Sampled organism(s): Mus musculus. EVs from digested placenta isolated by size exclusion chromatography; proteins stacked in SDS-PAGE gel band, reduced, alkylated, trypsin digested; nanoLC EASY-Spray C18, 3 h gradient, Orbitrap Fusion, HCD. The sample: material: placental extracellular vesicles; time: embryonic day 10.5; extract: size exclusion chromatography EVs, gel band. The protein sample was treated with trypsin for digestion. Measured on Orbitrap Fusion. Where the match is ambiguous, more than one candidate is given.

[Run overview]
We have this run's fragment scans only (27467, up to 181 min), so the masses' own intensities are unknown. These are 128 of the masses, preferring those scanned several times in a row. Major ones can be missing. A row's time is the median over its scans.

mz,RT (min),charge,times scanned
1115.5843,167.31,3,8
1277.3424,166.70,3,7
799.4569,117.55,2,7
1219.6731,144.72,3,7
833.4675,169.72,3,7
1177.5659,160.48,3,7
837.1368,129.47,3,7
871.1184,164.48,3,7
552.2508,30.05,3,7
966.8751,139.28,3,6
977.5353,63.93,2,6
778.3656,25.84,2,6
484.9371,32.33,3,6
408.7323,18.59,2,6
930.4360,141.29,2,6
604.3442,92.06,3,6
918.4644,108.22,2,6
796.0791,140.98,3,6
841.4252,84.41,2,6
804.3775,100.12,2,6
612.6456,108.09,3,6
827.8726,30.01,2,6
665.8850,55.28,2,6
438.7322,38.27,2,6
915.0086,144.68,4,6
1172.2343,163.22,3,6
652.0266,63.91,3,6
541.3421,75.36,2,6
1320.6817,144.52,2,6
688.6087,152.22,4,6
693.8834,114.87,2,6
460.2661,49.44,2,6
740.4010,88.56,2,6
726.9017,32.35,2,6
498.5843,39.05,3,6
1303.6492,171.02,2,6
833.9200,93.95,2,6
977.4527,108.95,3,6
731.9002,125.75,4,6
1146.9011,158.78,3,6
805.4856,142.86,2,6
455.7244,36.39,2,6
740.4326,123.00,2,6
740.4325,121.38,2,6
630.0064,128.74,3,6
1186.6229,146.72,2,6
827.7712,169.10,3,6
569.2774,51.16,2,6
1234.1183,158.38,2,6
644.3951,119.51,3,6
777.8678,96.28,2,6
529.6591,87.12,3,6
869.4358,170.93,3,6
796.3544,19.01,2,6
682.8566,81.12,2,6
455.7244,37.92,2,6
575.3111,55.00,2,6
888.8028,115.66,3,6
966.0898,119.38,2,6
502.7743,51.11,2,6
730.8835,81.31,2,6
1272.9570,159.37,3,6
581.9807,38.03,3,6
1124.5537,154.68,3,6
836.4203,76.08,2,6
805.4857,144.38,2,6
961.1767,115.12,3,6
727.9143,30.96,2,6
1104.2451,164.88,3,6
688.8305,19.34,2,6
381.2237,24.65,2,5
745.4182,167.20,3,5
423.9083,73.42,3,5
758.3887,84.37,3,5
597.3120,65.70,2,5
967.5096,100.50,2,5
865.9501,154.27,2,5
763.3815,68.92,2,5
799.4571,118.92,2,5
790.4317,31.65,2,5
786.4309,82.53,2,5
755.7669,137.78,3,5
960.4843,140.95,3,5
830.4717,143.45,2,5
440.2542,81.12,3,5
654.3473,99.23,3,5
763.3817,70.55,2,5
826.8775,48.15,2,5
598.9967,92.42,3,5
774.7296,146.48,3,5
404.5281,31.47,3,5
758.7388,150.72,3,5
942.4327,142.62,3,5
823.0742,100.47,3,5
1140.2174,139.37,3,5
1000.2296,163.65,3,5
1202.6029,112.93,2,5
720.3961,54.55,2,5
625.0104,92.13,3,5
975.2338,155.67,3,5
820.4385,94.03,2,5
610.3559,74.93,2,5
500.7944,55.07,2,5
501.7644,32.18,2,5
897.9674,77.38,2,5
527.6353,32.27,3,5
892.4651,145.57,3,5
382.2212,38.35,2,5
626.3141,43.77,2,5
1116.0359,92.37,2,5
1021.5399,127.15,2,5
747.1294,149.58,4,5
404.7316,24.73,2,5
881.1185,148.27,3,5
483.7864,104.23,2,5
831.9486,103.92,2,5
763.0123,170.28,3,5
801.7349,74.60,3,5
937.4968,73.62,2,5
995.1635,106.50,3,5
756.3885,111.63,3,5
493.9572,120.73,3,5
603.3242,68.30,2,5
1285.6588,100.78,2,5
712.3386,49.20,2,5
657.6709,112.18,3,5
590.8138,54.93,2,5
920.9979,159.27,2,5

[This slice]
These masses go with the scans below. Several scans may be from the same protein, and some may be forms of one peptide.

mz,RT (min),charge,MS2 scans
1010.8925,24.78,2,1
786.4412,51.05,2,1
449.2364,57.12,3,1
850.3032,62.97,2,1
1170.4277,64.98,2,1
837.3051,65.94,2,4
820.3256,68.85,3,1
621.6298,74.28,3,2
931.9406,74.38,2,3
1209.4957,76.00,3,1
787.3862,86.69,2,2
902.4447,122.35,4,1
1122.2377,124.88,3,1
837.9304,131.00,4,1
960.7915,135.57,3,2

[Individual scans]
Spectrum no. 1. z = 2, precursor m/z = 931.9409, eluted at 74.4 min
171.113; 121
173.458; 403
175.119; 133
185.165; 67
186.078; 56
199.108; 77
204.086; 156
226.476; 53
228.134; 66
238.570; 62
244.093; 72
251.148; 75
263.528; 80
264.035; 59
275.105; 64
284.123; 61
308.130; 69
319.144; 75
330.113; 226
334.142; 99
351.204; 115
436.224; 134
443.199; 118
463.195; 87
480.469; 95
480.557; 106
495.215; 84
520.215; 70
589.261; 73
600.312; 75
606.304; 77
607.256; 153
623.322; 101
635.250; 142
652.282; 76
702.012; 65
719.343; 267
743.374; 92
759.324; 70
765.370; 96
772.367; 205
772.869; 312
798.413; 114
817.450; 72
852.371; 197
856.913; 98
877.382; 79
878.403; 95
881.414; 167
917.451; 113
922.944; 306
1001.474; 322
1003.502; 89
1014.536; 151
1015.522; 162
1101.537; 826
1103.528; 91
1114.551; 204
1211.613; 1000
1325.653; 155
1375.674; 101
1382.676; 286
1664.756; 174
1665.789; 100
Peaks accounted for: {"y2 +C[+58.0055]K": 308.13, "y3 +K": 436.22, "y6 +PAD": 719.34, "y9 +APN": 1001.47, "y10 +L": 1114.55, "y11 +P": 1211.61, "y11^2": 606.30, "y12 +N": 1325.65, "y13 +G": 1382.68, "y14^2 +F": 765.37, "b3 +EGF": 334.14, "b6 +FGN": 652.28, "b4-18": 463.20, "b5-18": 520.22, "b6-17": 635.25, "prec-18^2": 922.94, "int(PAD)": 284.12, "int(FGN)": 319.14, "int(PNPAD)": 495.22, "int(PNPADK)": 623.32}
Possible identities:
1. EGFFGNPLAPNPADKC[+58.0055]K (90%)

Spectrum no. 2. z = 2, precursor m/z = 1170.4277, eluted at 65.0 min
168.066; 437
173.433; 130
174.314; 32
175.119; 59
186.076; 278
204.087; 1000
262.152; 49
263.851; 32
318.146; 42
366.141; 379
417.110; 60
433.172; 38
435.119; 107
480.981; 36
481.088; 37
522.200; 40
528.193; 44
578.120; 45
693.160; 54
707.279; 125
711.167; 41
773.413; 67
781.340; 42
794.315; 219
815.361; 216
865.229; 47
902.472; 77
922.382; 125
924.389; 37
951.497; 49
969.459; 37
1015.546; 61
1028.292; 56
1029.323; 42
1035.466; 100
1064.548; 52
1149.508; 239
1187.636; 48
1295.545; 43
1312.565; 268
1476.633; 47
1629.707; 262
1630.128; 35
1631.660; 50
Peaks accounted for: {"y1 +R": 175.12, "y4 +GC[+58.0055]E": 522.20, "y6 +GQ": 707.28, "y7 +S": 794.32, "y8 +Q": 922.38, "y9 +L": 1035.47, "y10 +N": 1149.51, "y11 +Y": 1312.57, "y14 +PGY": 1629.71, "y14^2": 815.36, "b4": 435.12, "b6 +C[+58.0055]D": 711.17, "b8 +PG": 865.23, "b9 +Y": 1028.29, "y11-17": 1295.55, "b4-18": 417.11, "b5-18": 578.12, "b6-18": 693.16, "int(PGY)": 318.15, "int(DPGY)": 433.17}
Possible identities:
1. DC[+58.0055]GTC[+58.0055]DPGYYNLQSGQGC[+58.0055]ER (90%)

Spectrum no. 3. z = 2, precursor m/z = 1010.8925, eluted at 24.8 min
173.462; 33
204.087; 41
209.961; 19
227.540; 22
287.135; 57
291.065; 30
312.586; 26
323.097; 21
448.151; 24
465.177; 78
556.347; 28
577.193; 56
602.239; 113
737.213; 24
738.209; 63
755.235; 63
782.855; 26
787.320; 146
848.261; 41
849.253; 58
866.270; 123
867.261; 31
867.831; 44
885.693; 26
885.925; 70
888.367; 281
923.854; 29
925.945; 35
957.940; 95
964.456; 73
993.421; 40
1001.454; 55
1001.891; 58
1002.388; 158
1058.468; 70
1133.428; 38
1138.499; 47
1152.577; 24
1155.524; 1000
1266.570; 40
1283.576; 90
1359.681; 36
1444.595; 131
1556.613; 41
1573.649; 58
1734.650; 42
Peaks accounted for: {"y3 +C[+58.0055]ER": 465.18, "y4 +H": 602.24, "y6 +GQ": 787.32, "y7 +T": 888.37, "y8 +I": 1001.45, "y9 +G": 1058.47, "y10 +P": 1155.52, "y11 +Q": 1283.58, "y12 +C[+58.0055]": 1444.60, "y13 +E": 1573.65, "y14 +C[+58.0055]": 1734.65, "y14^2": 867.83, "b3 +TGQ": 287.14, "b4 +C[+58.0055]": 448.15, "b5 +E": 577.19, "b6 +C[+58.0055]": 738.21, "b7 +Q": 866.27, "b10 +PGI": 1133.43, "b14": 1556.61, "b16^2 +C[+58.0055]E": 923.85, "y10-17": 1138.50, "y11-17": 1266.57, "b7-18": 848.26, "b7-17": 849.25, "prec-18^2": 1001.89, "prec-17^2": 1002.39, "int(C[+58.0055]E)": 291.07, "b7 13C": 867.26}
Possible identities:
1. TGQC[+58.0055]EC[+58.0055]QPGITGQHC[+58.0055]ER (90%)

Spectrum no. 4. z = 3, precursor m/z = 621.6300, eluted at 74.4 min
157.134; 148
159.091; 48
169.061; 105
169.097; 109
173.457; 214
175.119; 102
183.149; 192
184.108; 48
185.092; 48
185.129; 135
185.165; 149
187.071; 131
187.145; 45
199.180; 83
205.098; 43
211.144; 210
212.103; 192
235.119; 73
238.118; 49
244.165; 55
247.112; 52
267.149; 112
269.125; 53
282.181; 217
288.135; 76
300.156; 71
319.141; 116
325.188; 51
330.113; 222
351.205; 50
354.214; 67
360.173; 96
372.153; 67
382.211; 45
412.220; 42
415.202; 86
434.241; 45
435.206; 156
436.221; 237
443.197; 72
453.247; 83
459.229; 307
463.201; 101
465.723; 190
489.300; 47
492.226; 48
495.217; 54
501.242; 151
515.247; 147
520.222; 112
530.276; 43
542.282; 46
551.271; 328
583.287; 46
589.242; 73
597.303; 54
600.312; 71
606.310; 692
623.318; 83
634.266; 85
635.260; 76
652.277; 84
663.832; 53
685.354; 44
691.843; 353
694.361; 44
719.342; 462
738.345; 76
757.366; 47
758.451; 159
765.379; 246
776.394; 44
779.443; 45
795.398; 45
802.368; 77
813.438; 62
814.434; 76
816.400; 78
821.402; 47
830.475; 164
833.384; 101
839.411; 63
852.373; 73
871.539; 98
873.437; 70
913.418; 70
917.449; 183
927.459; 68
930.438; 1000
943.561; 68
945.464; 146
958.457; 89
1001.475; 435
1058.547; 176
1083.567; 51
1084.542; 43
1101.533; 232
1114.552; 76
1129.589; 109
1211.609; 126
Same neutral mass as scan 1, in a different charge state and at about the same time. Recurring here: that scan's b6, y3, y6, y9, y10, y11, y11^2 and y14^2.
Peaks accounted for: {"y3 +KC[+58.0055]K": 436.22, "y6 +PAD": 719.34, "y6^2": 360.17, "y7 +N": 833.38, "y8 +P": 930.44, "y8^2": 465.72, "y9 +A": 1001.48, "y9^2": 501.24, "y10 +L": 1114.55, "y11 +P": 1211.61, "y11^2": 606.31, "y13^2 +GN": 691.84, "y14^2 +F": 765.38, "b2 +EG": 187.07, "b6": 652.28, "y8-17": 913.42, "y11-18^2": 597.30, "b2-18": 169.06, "b4-18": 463.20, "b5-18": 520.22, "b6-18": 634.27, "int(LA-28)": 157.13, "int(AP)": 169.10, "int(PL-28)": 183.15, "int(NP-28)": 184.11, "int(LA)": 185.13, "int(GF)": 205.10, "int(PL)": 211.14, "int(NP)": 212.10, "int(GNP)": 269.13, "int(PLA)": 282.18, "int(FGN)": 319.14, "int(NPL)": 325.19, "int(GNPL)": 382.21, "int(PADK)": 412.22, "int(PNPAD)": 495.22, "int(PNPADK)": 623.32}
Possible identities:
1. EGFFGNPLAPNPADKC[+58.0055]K (90%)
Probable co-eluting peptide: ADLINNLGTIAK (2+), giving b3 300.16, y5 489.30, y8 830.48, y9 943.56

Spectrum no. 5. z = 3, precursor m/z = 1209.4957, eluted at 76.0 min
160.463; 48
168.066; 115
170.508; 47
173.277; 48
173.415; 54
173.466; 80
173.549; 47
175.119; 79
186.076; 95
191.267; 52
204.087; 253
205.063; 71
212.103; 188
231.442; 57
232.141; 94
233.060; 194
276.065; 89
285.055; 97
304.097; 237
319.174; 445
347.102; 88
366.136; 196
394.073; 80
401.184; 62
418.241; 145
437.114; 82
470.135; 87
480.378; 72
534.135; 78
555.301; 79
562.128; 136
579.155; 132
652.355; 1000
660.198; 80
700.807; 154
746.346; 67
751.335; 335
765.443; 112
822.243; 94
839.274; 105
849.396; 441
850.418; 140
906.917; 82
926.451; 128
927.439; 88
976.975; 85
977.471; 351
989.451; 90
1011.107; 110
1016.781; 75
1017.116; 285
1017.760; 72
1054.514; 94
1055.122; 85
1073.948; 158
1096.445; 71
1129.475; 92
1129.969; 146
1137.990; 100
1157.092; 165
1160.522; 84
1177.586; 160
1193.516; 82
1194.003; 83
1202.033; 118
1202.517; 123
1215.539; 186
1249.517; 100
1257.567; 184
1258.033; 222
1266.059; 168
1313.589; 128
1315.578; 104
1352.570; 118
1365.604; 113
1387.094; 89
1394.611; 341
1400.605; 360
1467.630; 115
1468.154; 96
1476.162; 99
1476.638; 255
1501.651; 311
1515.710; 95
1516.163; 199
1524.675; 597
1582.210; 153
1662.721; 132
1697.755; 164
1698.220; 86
Peaks accounted for: {"y1 +R": 175.12, "y2 +G": 232.14, "y3 +S": 319.17, "y4 +V": 418.24, "y5 +H": 555.30, "y6 +P": 652.36, "y7 +L": 765.44, "y8 +C[+58.0055]": 926.45, "y9 +Q": 1054.51, "y10 +C[+58.0055]": 1215.54, "y12 +GQ": 1400.61, "y12^2": 700.81, "y13 +T": 1501.65, "y13^2": 751.34, "y15 +PV": 1697.76, "y15^2": 849.40, "y19^2": 1073.95, "y20^2 +Q": 1137.99, "y21^2 +Q": 1202.03, "y22^2 +Q": 1266.06, "y23^2 +V": 1315.58, "y25^2 +GT": 1394.61, "y26^2 +Y": 1476.16, "y27^2 +P": 1524.68, "b2 +AC[+58.0055]": 233.06, "b3 +A": 304.10, "b5 +C[+58.0055]N": 579.16, "b7 +PY": 839.27, "y20-17^2": 1129.48, "y21-17^2": 1193.52, "y26-17^2": 1467.63, "y27-17^2": 1516.16, "b5-17": 562.13, "b7-17": 822.24, "a2": 205.06, "int(NP)": 212.10, "int(C[+58.0055]N)": 276.07, "int(AC[+58.0055]N)": 347.10, "int(C[+58.0055]AC[+58.0055])": 394.07, "y8 13C": 927.44, "y20-17^2 13C": 1129.97, "y21-17^2 13C": 1194.00, "y21^2 13C": 1202.52, "y26-17^2 13C": 1468.15}
Possible identities:
1. AC[+58.0055]AC[+58.0055]NPYGTVQQQSSC[+58.0055]NPVTGQC[+58.0055]QC[+58.0055]LPHVSGR (90%)

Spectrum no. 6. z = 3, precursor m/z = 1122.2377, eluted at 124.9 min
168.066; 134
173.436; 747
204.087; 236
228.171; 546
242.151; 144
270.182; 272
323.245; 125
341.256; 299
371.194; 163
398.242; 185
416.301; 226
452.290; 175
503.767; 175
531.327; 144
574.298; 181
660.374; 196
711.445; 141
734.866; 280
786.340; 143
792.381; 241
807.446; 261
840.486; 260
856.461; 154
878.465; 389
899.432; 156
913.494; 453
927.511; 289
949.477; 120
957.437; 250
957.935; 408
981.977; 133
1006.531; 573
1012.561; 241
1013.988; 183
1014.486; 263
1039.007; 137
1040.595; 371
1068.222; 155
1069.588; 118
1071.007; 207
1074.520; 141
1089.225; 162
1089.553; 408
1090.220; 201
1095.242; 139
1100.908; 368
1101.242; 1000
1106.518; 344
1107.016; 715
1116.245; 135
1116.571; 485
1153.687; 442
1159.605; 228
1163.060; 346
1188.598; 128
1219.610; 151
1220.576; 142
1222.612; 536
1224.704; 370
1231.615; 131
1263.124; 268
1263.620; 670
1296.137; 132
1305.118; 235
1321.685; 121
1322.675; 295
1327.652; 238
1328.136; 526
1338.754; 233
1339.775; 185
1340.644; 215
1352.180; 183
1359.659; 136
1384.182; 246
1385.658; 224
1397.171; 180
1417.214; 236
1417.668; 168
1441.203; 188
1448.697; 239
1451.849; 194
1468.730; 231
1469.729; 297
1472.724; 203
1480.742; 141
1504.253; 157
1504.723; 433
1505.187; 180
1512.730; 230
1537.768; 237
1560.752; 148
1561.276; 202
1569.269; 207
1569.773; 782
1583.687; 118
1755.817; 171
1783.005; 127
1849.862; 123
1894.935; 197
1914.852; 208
Peaks accounted for: {"y3 +RLK": 416.30, "y4 +D": 531.33, "y5 +E": 660.37, "y6 +F": 807.45, "y7 +A": 878.47, "y8 +Q": 1006.53, "y8^2": 503.77, "y10 +TD": 1222.61, "y11 +V": 1321.69, "y12 +M[Oxidation]": 1468.73, "y12^2": 734.87, "y13^2 +D": 792.38, "y15 +GD": 1755.82, "y17^2 +GT": 957.44, "y18^2 +L": 1013.99, "y19^2 +N": 1071.01, "y20^2 +A": 1106.52, "y21^2 +I": 1163.06, "y22^2 +L": 1219.61, "y23^2 +S": 1263.12, "y24^2 +E": 1327.65, "y25^2 +L": 1384.18, "y26^2 +E": 1448.70, "y27^2 +Q": 1512.73, "y28^2 +L": 1569.27, "y29^3 +K": 1089.23, "b2 +VK": 228.17, "b3 +L": 341.26, "b6 +QEL": 711.45, "b7 +E": 840.49, "b8 +S": 927.51, "b9 +L": 1040.60, "b10 +I": 1153.69, "b11 +A": 1224.70, "b12 +N": 1338.75, "b13 +L": 1451.85, "b26^2": 1417.67, "y17-64": 1849.86, "y18-64^2": 981.98, "y19-64^2": 1039.01, "y20-64^2": 1074.52, "y25-64^2": 1352.18, "y27-64^2": 1480.74, "y27-17^2": 1504.25, "y28-17^2": 1560.75, "b3-18": 323.25, "b4-17": 452.29, "prec-64^3": 1100.91, "prec-18^3": 1116.25, "prec-17^3": 1116.57, "int(LQ)": 242.15, "int(LQE)": 371.19, "y17^2 13C": 957.94, "y18^2 13C": 1014.49, "y29^3 13C": 1089.55, "prec-64^3 13C": 1101.24, "y20^2 13C": 1107.02, "y23^2 13C": 1263.62, "y24^2 13C": 1328.14, "b12 13C": 1339.78, "y12 13C": 1469.73, "y28-17^2 13C": 1561.28}
Possible identities:
1. VKLQELESLIANLGTGDDM[Oxidation]VTDQAFEDRLK (99%)

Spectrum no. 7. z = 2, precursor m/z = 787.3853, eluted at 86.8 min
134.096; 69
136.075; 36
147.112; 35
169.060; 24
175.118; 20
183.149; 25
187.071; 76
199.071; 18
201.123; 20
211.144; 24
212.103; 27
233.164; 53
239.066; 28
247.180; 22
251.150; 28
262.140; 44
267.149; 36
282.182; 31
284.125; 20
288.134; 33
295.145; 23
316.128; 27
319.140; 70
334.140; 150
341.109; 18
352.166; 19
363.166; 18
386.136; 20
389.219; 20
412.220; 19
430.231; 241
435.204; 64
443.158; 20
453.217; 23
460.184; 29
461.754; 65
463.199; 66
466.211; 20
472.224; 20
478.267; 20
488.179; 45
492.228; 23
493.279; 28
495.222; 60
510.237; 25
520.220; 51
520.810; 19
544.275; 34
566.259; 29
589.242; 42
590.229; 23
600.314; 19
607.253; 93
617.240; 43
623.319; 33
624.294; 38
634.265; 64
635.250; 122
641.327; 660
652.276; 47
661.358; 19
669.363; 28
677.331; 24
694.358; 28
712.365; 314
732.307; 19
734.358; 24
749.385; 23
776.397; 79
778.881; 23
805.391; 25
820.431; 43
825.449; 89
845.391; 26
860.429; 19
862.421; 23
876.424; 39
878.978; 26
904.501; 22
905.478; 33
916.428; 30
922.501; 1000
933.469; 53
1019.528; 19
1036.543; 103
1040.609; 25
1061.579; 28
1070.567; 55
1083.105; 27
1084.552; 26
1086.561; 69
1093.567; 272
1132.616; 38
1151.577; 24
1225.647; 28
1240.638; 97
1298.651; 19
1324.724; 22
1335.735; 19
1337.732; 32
Relative to scan 1, this peptide measures about 289.11 Da lighter. The peaks in common include scan 1's b3 and b6. Moved by the same mass: that scan's y3 to 147.11 (y1 here), y6 to 430.23 (y4 here), y9 to 712.37 (y7 here), y10 to 825.45 (y8 here), y11 to 922.50 (y9 here).
Peaks accounted for: {"y1 +K": 147.11, "y2 +D": 262.14, "y4 +PA": 430.23, "y5 +N": 544.28, "y6 +P": 641.33, "y7 +A": 712.37, "y8 +L": 825.45, "y9 +P": 922.50, "y9^2": 461.75, "y10 +N": 1036.54, "y11 +G": 1093.57, "y12 +F": 1240.64, "y13^2 +F": 694.36, "b2 +EG": 187.07, "b3 +F": 334.14, "b6 +FGN": 652.28, "b8 +PL": 862.42, "y4-18": 412.22, "y6-18": 623.32, "y6-17": 624.29, "y9-18": 904.50, "y9-17": 905.48, "y10-17": 1019.53, "b2-18": 169.06, "b3-18": 316.13, "b4-18": 463.20, "b5-18": 520.22, "b6-18": 634.27, "b6-17": 635.25, "b7-17": 732.31, "b8-17": 845.39, "b9-17": 916.43, "prec-17^2": 778.88, "int(PL-28)": 183.15, "int(PL)": 211.14, "int(NP)": 212.10, "int(FF-28)": 267.15, "int(PLA)": 282.18, "int(PAD)": 284.13, "int(FF)": 295.15, "int(FGN)": 319.14, "int(GFF)": 352.17, "int(FFGN)": 466.21, "int(PLAPN)": 493.28, "int(PNPAD)": 495.22}
Possible identities:
1. EGFFGNPLAPNPADK (99%)

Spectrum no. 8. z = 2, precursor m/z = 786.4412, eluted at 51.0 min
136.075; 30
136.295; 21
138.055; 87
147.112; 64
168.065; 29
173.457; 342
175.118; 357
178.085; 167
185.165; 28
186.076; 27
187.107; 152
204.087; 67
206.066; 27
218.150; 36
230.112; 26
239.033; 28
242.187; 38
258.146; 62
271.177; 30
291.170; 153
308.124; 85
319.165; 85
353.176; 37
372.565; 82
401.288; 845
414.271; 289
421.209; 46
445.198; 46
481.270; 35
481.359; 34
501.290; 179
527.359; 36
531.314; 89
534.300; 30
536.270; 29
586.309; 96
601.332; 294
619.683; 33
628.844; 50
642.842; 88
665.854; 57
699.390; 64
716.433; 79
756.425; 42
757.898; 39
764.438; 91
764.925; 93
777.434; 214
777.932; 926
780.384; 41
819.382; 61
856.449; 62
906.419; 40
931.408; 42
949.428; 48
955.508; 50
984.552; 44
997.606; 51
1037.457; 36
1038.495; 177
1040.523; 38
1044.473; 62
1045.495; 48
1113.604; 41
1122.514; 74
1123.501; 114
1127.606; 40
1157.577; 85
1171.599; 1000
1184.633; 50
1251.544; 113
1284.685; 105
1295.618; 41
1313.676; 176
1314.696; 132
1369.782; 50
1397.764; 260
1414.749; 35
Peaks accounted for: {"y1 +R": 175.12, "y3 +LL": 401.29, "y6 +VTD": 716.43, "y8^2 +RE": 501.29, "y10^2 +AE": 601.33, "y11^2 +E": 665.85, "b2 +LK": 242.19, "b7": 856.45, "b8 +V": 955.51, "b10 +TD": 1171.60, "b10^2": 586.31, "b11 +L": 1284.69, "b11^2": 642.84, "b12 +L": 1397.76, "b12^2": 699.39, "y2-17": 271.18, "y8-17": 984.55, "y9-17": 1113.60, "y10-17": 1184.63, "y11-17": 1313.68, "a12": 1369.78, "prec-18^2": 777.43, "prec-17^2": 777.93, "int(KE)": 258.15, "int(EVTD)": 445.20, "y11-17 13C": 1314.70}
Possible identities:
1. LKEAEREVTDLLR (99%)

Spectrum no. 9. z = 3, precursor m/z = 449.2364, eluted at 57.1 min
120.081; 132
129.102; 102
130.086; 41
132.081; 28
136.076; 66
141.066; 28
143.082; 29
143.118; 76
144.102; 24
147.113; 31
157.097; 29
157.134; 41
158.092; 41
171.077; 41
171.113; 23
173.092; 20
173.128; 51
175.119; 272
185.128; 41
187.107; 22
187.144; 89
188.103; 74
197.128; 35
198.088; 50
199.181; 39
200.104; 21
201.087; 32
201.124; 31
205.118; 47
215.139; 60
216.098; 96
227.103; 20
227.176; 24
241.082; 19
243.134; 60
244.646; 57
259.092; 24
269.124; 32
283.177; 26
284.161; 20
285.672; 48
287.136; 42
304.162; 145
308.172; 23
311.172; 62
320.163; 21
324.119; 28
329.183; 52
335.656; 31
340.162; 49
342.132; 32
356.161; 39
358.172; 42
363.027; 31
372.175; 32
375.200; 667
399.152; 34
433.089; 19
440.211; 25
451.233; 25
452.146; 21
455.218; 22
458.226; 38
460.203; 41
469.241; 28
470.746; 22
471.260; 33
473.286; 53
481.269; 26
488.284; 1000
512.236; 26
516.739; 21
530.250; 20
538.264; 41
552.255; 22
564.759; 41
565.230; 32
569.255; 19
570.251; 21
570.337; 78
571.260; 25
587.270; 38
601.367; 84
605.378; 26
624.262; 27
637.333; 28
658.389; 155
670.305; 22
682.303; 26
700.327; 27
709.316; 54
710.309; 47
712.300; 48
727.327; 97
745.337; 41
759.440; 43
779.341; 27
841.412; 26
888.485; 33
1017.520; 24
Peaks accounted for: {"y1 +R": 175.12, "y2 +E": 304.16, "y3 +A": 375.20, "y3^2": 188.10, "y4 +L": 488.28, "y4^2": 244.65, "y5 +I": 601.37, "y6 +G": 658.39, "y7 +T": 759.44, "y8 +E": 888.49, "y9 +E": 1017.52, "b2 +NT": 216.10, "b3 +I": 329.18, "b4 +E": 458.23, "b5 +E": 587.27, "b7 +TG": 745.34, "y1-17": 158.09, "y2-17": 287.14, "y3-17": 358.17, "y4-17": 471.26, "b2-18": 198.09, "b3-18": 311.17, "b4-18": 440.21, "b5-18": 569.26, "b6-18": 670.31, "b7-18": 727.33, "int(GI-28)": 143.12, "int(LA-28)": 157.13, "int(GI)": 171.11, "int(AE-28)": 173.09, "int(LA)": 185.13, "int(TI-28)": 187.14, "int(TI-18)": 197.13, "int(IL-28)": 199.18, "int(AE)": 201.09, "int(TI)": 215.14, "int(IL)": 227.18, "int(EE-18)": 241.08, "int(IE)": 243.13, "int(EE)": 259.09, "int(IEE)": 372.18}
Possible identities:
1. NTIEETGILAER (99%)

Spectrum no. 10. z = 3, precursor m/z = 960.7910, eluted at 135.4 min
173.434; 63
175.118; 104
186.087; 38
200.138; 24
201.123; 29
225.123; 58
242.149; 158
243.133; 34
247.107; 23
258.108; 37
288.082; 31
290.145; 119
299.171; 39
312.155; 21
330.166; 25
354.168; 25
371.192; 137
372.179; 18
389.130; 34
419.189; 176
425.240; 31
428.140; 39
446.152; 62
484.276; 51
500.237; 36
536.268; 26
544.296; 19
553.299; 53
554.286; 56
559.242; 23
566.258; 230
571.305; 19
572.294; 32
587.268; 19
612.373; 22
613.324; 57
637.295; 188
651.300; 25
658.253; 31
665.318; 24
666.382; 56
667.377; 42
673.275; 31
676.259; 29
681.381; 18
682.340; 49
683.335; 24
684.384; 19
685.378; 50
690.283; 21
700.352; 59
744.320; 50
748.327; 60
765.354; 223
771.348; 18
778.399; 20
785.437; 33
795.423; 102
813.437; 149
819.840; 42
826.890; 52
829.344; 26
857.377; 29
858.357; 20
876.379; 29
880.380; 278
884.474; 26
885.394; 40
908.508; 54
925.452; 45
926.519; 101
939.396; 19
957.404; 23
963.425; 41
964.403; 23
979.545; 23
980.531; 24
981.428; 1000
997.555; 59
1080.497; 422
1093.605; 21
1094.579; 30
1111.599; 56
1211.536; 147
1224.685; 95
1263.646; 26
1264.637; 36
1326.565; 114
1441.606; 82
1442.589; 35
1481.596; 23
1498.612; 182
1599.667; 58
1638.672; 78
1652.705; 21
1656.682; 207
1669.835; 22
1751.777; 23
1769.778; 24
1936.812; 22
Peaks accounted for: {"y1 +R": 175.12, "y2 +D": 290.15, "y3 +E": 419.19, "y4 +F": 566.26, "y5 +A": 637.30, "y6 +Q": 765.35, "y7 +D": 880.38, "y8 +T": 981.43, "y9 +V": 1080.50, "y10 +M": 1211.54, "y11 +D": 1326.57, "y13 +GD": 1498.61, "y14 +T": 1599.67, "y15 +G": 1656.68, "y16 +L": 1769.78, "y16^2": 885.39, "b2 +LQ": 242.15, "b3 +E": 371.19, "b4 +L": 484.28, "b5 +E": 613.32, "b6 +S": 700.35, "b7 +L": 813.44, "b8 +I": 926.52, "b9 +A": 997.56, "b10 +N": 1111.60, "b11 +L": 1224.69, "b16": 1669.84, "y6-17": 748.33, "y8-18": 963.43, "y8-17": 964.40, "y13-17": 1481.60, "y15-18": 1638.67, "y15-18^2": 819.84, "y16-18^2": 876.38, "b2-17": 225.12, "b3-17": 354.17, "b6-18": 682.34, "b7-18": 795.42, "b8-18": 908.51, "b9-18": 979.55, "b9-17": 980.53, "b10-17": 1094.58, "a7": 785.44, "int(AN)": 186.09, "int(SL)": 201.12, "int(EL)": 243.13, "int(QE)": 258.11, "int(GDD)": 288.08, "int(IAN)": 299.17, "int(LES-18)": 312.16, "int(LES)": 330.17, "int(ELE)": 372.18, "int(TGDD)": 389.13, "int(QELE)": 500.24, "b6-18 13C": 683.34}
Possible identities:
1. LQELESLIANLGTGDDMVTDQAFEDR (99%)

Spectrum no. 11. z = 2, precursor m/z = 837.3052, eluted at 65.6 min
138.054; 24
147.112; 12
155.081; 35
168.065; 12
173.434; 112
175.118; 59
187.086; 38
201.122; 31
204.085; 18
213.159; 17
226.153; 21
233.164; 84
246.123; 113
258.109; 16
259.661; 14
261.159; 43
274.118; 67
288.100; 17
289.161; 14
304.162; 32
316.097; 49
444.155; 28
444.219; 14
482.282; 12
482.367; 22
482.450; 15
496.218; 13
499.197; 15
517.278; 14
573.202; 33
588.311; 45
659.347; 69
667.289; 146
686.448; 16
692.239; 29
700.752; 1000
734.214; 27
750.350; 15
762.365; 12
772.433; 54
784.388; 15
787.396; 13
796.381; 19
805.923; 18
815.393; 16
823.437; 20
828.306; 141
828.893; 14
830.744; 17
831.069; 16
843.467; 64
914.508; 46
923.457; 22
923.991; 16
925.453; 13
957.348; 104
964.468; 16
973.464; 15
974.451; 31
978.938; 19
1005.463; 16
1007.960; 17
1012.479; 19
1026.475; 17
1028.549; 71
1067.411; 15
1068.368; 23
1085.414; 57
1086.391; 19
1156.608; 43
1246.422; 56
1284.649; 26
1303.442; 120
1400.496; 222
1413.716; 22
Peaks accounted for: {"y1 +R": 175.12, "y3 +C[+58.0055]Y": 499.20, "y5 +PA": 667.29, "y6 +C[+58.0055]": 828.31, "y7 +E": 957.35, "y8 +Q": 1085.41, "y9 +C[+58.0055]": 1246.42, "y10 +G": 1303.44, "y11 +P": 1400.50, "y11^2": 700.75, "b2 +SW": 274.12, "y11-17^2": 692.24, "a2": 246.12, "int(PG)": 155.08, "int(QE)": 258.11, "int(PGC[+58.0055])": 316.10, "int(PGC[+58.0055]Q)": 444.16, "int(PGC[+58.0055]QE)": 573.20, "int(PGC[+58.0055]QEC[+58.0055])": 734.21}
Possible identities:
1. SWPGC[+58.0055]QEC[+58.0055]PAC[+58.0055]YR (90%)

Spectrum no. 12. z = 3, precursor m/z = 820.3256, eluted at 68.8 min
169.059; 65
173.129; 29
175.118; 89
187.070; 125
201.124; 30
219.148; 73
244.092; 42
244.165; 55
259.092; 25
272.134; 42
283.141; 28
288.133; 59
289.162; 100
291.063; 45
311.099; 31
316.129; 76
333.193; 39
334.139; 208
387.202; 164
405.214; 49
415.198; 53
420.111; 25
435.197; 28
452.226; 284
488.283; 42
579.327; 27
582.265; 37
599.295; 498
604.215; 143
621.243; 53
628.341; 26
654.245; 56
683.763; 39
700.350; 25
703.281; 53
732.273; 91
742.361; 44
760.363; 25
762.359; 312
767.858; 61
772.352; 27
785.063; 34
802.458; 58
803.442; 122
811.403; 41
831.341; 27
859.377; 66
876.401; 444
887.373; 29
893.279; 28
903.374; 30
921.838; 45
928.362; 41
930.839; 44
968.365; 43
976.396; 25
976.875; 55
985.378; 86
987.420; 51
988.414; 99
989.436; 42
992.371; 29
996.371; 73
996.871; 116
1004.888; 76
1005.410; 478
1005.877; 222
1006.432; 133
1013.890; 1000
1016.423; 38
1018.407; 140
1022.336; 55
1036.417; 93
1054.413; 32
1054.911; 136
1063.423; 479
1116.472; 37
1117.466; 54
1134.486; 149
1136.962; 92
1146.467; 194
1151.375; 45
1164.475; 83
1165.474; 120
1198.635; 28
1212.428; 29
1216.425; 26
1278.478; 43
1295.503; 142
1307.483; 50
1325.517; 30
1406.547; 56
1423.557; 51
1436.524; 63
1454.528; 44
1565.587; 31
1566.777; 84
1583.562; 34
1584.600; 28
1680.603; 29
Peaks accounted for: {"y1 +R": 175.12, "y2 +N": 289.16, "y3 +Y": 452.23, "y4 +F": 599.30, "y5 +Y": 762.36, "y6 +N": 876.40, "y8 +EE": 1134.49, "y9 +C[+58.0055]": 1295.50, "y10 +Q": 1423.56, "y13^2 +RC[+58.0055]D": 928.36, "y14^2 +N": 985.38, "y15^2 +G": 1013.89, "y16^2 +V": 1063.42, "y17^2 +F": 1136.96, "y18^2 +G": 1165.47, "b2 +EG": 187.07, "b3 +F": 334.14, "b7": 760.36, "b9 +C[+58.0055]D": 1036.42, "b10 +Q": 1164.48, "b12 +C[+58.0055]E": 1454.53, "b13 +E": 1583.56, "b15^2 +NY": 930.84, "y2-17": 272.13, "y3-17": 435.20, "y4-17": 582.27, "y6-17": 859.38, "y7-18": 987.42, "y7-17": 988.41, "y8-18": 1116.47, "y8-17": 1117.47, "y9-17": 1278.48, "y10-17": 1406.55, "y10-18^2": 703.28, "y14-17^2": 976.88, "y15-18^2": 1004.89, "y16-18^2": 1054.41, "y16-17^2": 1054.91, "b2-18": 169.06, "b3-18": 316.13, "b4-18": 415.20, "b7-18": 742.36, "b8-18": 903.37, "b9-18": 1018.41, "b10-18": 1146.47, "b11-18": 1307.48, "b11-18^2": 654.25, "b12-18": 1436.52, "b13-18": 1565.59, "b14-17": 1680.60, "b15-18^2": 921.84, "int(DQ)": 244.09, "int(EE)": 259.09, "int(C[+58.0055]E)": 291.06, "int(C[+58.0055]EE)": 420.11}
Possible identities:
1. EGFVGNRC[+58.0055]DQC[+58.0055]EENYFYNR (90%)

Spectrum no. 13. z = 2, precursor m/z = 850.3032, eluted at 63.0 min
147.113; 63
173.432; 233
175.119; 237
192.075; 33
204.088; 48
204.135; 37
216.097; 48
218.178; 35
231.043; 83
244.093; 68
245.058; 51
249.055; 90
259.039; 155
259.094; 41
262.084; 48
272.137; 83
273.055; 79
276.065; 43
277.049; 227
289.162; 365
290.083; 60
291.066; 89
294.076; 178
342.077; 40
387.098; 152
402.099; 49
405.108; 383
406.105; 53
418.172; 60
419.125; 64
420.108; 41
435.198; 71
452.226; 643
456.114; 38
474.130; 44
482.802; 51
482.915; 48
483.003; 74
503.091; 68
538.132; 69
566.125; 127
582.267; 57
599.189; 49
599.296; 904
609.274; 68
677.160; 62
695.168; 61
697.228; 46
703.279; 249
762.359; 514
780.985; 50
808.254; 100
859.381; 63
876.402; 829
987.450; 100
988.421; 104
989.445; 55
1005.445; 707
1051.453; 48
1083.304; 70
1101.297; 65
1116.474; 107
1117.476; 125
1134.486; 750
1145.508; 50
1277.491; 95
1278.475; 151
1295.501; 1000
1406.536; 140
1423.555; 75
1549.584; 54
Against scan 12, this peptide measures about 759.36 Da lighter. The peaks in common include that scan's y2, y3, y4, y5, y6, y8, y9 and y10. Moved by the same mass: scan 12's b9 to 277.05 (b2 here), b10 to 405.11 (b3 here), b12 to 695.17 (b5 here).
Peaks accounted for: {"y1 +R": 175.12, "y2 +N": 289.16, "y3 +Y": 452.23, "y4 +F": 599.30, "y5 +Y": 762.36, "y6 +N": 876.40, "y7 +E": 1005.45, "y8 +E": 1134.49, "y9 +C[+58.0055]": 1295.50, "y10 +Q": 1423.56, "b2 +C[+58.0055]D": 277.05, "b3 +Q": 405.11, "b4 +C[+58.0055]": 566.13, "b5 +E": 695.17, "y2-17": 272.14, "y3-17": 435.20, "y4-17": 582.27, "y6-17": 859.38, "y7-17": 988.42, "y8-18": 1116.47, "y9-18": 1277.49, "y9-17": 1278.48, "y10-17": 1406.54, "y10-18^2": 703.28, "b2-18": 259.04, "b3-18": 387.10, "b5-18": 677.16, "b8-18": 1083.30, "a2": 249.06, "a4": 538.13, "int(DQ-28)": 216.10, "int(DQ)": 244.09, "int(EE)": 259.09, "int(QC[+58.0055]-28)": 262.08, "int(C[+58.0055]E-18)": 273.06, "int(QC[+58.0055])": 290.08, "int(C[+58.0055]E)": 291.07, "int(C[+58.0055]EE-18)": 402.10, "int(QC[+58.0055]E)": 419.13, "int(C[+58.0055]EE)": 420.11, "b3 13C": 406.11, "y8-18 13C": 1117.48}
Possible identities:
1. C[+58.0055]DQC[+58.0055]EENYFYNR (90%)

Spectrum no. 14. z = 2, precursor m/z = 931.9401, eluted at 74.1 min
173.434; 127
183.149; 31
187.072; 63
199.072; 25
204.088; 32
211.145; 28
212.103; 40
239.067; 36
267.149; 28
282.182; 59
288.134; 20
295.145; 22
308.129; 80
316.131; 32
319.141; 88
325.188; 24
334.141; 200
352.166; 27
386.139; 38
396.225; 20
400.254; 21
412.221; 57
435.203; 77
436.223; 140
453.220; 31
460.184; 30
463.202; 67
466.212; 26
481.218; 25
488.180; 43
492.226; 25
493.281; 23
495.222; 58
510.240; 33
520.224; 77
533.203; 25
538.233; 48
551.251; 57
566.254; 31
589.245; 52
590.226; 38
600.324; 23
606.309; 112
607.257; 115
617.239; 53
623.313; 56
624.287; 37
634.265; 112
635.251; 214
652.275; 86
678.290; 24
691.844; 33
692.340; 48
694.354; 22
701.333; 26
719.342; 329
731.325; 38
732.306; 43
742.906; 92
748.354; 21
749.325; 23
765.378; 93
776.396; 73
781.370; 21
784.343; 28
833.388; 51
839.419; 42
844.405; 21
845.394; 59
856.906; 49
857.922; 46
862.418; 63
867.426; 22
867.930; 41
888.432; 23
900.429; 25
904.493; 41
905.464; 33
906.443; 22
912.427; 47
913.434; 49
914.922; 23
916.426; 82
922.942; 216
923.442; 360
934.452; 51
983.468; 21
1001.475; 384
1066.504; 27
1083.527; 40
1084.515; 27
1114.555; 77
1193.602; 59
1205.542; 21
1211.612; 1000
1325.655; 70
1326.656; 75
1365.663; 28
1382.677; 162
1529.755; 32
Same precursor as scan 1 and at about the same time. The peaks in common include that scan's y6, y9, y10, y11, y11^2, y12, y13 and y14^2.
Peaks accounted for: {"y2 +C[+58.0055]K": 308.13, "y3 +K": 436.22, "y4 +D": 551.25, "y6 +PA": 719.34, "y7 +N": 833.39, "y9 +AP": 1001.48, "y10 +L": 1114.56, "y11 +P": 1211.61, "y11^2": 606.31, "y12 +N": 1325.66, "y13 +G": 1382.68, "y13^2": 691.84, "y14 +F": 1529.76, "y14^2": 765.38, "y16^2 +GF": 867.43, "b2 +EG": 187.07, "b3 +F": 334.14, "b5 +FG": 538.23, "b6 +N": 652.28, "b7 +P": 749.33, "b8 +L": 862.42, "y6-18": 701.33, "y8-18": 912.43, "y9-18": 983.47, "y11-18": 1193.60, "y13-17": 1365.66, "b3-18": 316.13, "b4-18": 463.20, "b5-18": 520.22, "b6-18": 634.27, "b6-17": 635.25, "b7-18": 731.33, "b7-17": 732.31, "b8-18": 844.41, "b8-17": 845.39, "b9-17": 916.43, "a5": 510.24, "a6": 624.29, "prec-18^2": 922.94, "int(PL-28)": 183.15, "int(PL)": 211.15, "int(NP)": 212.10, "int(FF-28)": 267.15, "int(PLA)": 282.18, "int(FF)": 295.15, "int(FGN)": 319.14, "int(NPL)": 325.19, "int(GFF)": 352.17, "int(NPLA)": 396.23, "int(PADK)": 412.22, "int(FFGN)": 466.21, "int(PLAPN)": 493.28, "int(PNPAD)": 495.22, "int(PNPADK)": 623.31, "y13^2 13C": 692.34, "y16^2 13C": 867.93, "y8-18 13C": 913.43, "prec-18^2 13C": 923.44, "y12 13C": 1326.66}
Possible identities:
1. EGFFGNPLAPNPADKC[+58.0055]K (90%)

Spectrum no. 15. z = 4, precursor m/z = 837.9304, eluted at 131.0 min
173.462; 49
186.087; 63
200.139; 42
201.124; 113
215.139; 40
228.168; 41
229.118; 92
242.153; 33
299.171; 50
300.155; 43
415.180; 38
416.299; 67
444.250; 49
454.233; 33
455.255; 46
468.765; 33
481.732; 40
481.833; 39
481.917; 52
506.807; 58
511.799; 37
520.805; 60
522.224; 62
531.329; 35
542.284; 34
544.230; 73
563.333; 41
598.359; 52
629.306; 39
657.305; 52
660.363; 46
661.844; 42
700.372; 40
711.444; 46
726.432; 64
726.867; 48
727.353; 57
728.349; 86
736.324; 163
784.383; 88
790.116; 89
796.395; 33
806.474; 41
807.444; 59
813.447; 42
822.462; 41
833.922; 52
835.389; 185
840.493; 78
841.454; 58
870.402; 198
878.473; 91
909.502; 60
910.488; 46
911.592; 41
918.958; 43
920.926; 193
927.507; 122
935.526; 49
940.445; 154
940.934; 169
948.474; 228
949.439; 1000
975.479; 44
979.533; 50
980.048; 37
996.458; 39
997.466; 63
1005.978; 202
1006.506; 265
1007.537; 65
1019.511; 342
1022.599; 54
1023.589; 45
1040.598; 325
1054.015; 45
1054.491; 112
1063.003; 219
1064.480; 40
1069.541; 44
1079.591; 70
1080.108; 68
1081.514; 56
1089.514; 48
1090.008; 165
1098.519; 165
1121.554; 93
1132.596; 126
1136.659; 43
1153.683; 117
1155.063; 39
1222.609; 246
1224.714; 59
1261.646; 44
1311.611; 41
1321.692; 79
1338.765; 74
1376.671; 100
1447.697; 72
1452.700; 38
Against scan 6, this peptide measures about 16.00 Da lighter. The peaks in common include scan 6's b12, y3, y4, y5, y6, y7, y10 and y11. Shifted by that mass, divided by the ion's charge: scan 6's y12 to 1452.70, y12^2 to 726.87, y13^2 to 784.38, y17^2 to 949.44, y18^2 to 1005.98.
Peaks accounted for: {"y3 +RLK": 416.30, "y4 +D": 531.33, "y5 +E": 660.36, "y6 +F": 807.44, "y7 +A": 878.47, "y9 +DQ": 1121.55, "y10 +T": 1222.61, "y11 +V": 1321.69, "y12 +M": 1452.70, "y12^2": 726.87, "y13^2 +D": 784.38, "y15^2 +GD": 870.40, "y16^2 +T": 920.93, "y17^2 +G": 949.44, "y18^2 +L": 1005.98, "y19^2 +N": 1063.00, "y20^2 +A": 1098.52, "y21^2 +I": 1155.06, "b2 +VK": 228.17, "b5 +LQE": 598.36, "b6 +L": 711.44, "b7 +E": 840.49, "b8 +S": 927.51, "b9 +L": 1040.60, "b9^2": 520.81, "b10 +I": 1153.68, "b11 +A": 1224.71, "b12 +N": 1338.77, "b13^2 +L": 726.43, "y3-17^2": 200.14, "y17-18^2": 940.45, "y17-17^2": 940.93, "y18-17^2": 997.47, "y19-18^2": 1054.02, "y19-17^2": 1054.49, "y20-18^2": 1089.51, "y20-17^2": 1090.01, "b7-18": 822.46, "b8-18": 909.50, "b8-17": 910.49, "b8-18^2": 455.26, "b9-18": 1022.60, "b9-17": 1023.59, "b9-18^2": 511.80, "b10-17": 1136.66, "int(AN)": 186.09, "int(SL)": 201.12, "int(LQ)": 242.15, "int(IAN)": 299.17}
Possible identities:
1. VKLQELESLIANLGTGDDMVTDQAFEDRLK (99%)

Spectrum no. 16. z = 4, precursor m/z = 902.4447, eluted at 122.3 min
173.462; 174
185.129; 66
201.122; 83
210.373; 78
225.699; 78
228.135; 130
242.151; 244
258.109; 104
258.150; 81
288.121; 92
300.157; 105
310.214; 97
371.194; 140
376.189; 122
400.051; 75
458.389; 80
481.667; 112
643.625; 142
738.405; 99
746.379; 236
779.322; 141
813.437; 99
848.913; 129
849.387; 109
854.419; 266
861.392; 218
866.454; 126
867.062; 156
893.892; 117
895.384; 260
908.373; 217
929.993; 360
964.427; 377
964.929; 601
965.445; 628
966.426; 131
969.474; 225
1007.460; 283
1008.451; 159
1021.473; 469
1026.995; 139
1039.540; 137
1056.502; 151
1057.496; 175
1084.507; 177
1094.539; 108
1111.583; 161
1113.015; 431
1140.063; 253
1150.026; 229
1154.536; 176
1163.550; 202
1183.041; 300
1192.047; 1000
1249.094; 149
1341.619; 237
Relative to scan 10, this peptide measures about 726.40 Da heavier. The peaks in common include scan 10's b2, b3 and b7.
Peaks accounted for: {"y12^2": 746.38, "y14^2 +TD": 854.42, "y16^2 +MV": 969.47, "y17^2 +D": 1027.00, "y18^2 +D": 1084.51, "y19^2 +G": 1113.02, "y21^2 +GT": 1192.05, "b2 +LQ": 242.15, "b3 +E": 371.19, "b7": 813.44, "y20-18^2": 1154.54, "y21-18^2": 1183.04}
Possible identities:
1. LQELESLIANLGTGDDMVTDQAFEDRLKEAER (90%)

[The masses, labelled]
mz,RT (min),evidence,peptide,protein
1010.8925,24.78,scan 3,TGQC[+58.0055]EC[+58.0055]QPGITGQHC[+58.0055]ER,Lamc1
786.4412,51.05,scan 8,LKEAEREVTDLLR,Lamc1
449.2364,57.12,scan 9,NTIEETGILAER,Lamc1
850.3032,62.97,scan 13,C[+58.0055]DQC[+58.0055]EENYFYNR,Lamc1
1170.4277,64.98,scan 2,DC[+58.0055]GTC[+58.0055]DPGYYNLQSGQGC[+58.0055]ER,Lamc1
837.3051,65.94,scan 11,SWPGC[+58.0055]QEC[+58.0055]PAC[+58.0055]YR,Lamc1
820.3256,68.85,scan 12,EGFVGNRC[+58.0055]DQC[+58.0055]EENYFYNR,Lamc1
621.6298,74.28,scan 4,EGFFGNPLAPNPADKC[+58.0055]K,Lamc1
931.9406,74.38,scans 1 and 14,EGFFGNPLAPNPADKC[+58.0055]K,Lamc1
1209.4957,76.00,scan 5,AC[+58.0055]AC[+58.0055]NPYGTVQQQSSC[+58.0055]NPVTGQC[+58.0055]QC[+58.0055]LPHVSGR,Lamc1
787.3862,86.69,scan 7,EGFFGNPLAPNPADK,Lamc1
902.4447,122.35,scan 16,LQELESLIANLGTGDDMVTDQAFEDRLKEAER,Lamc1
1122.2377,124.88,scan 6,VKLQELESLIANLGTGDDM[Oxidation]VTDQAFEDRLK,Lamc1
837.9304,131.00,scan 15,VKLQELESLIANLGTGDDMVTDQAFEDRLK,Lamc1
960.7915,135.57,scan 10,LQELESLIANLGTGDDMVTDQAFEDR,Lamc1

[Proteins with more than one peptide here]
- Scans 1, 2, 3, 4, 5, 6, 7, 8, 9, 10, 11, 12, 13, 14, 15 and 16: 13 peptides of Laminin subunit gamma-1 (Lamc1, P02468). These scans cover residues 864-932, 949-965, 1003-1034, 1045-1085 and 1120-1131 of its 1607 residues.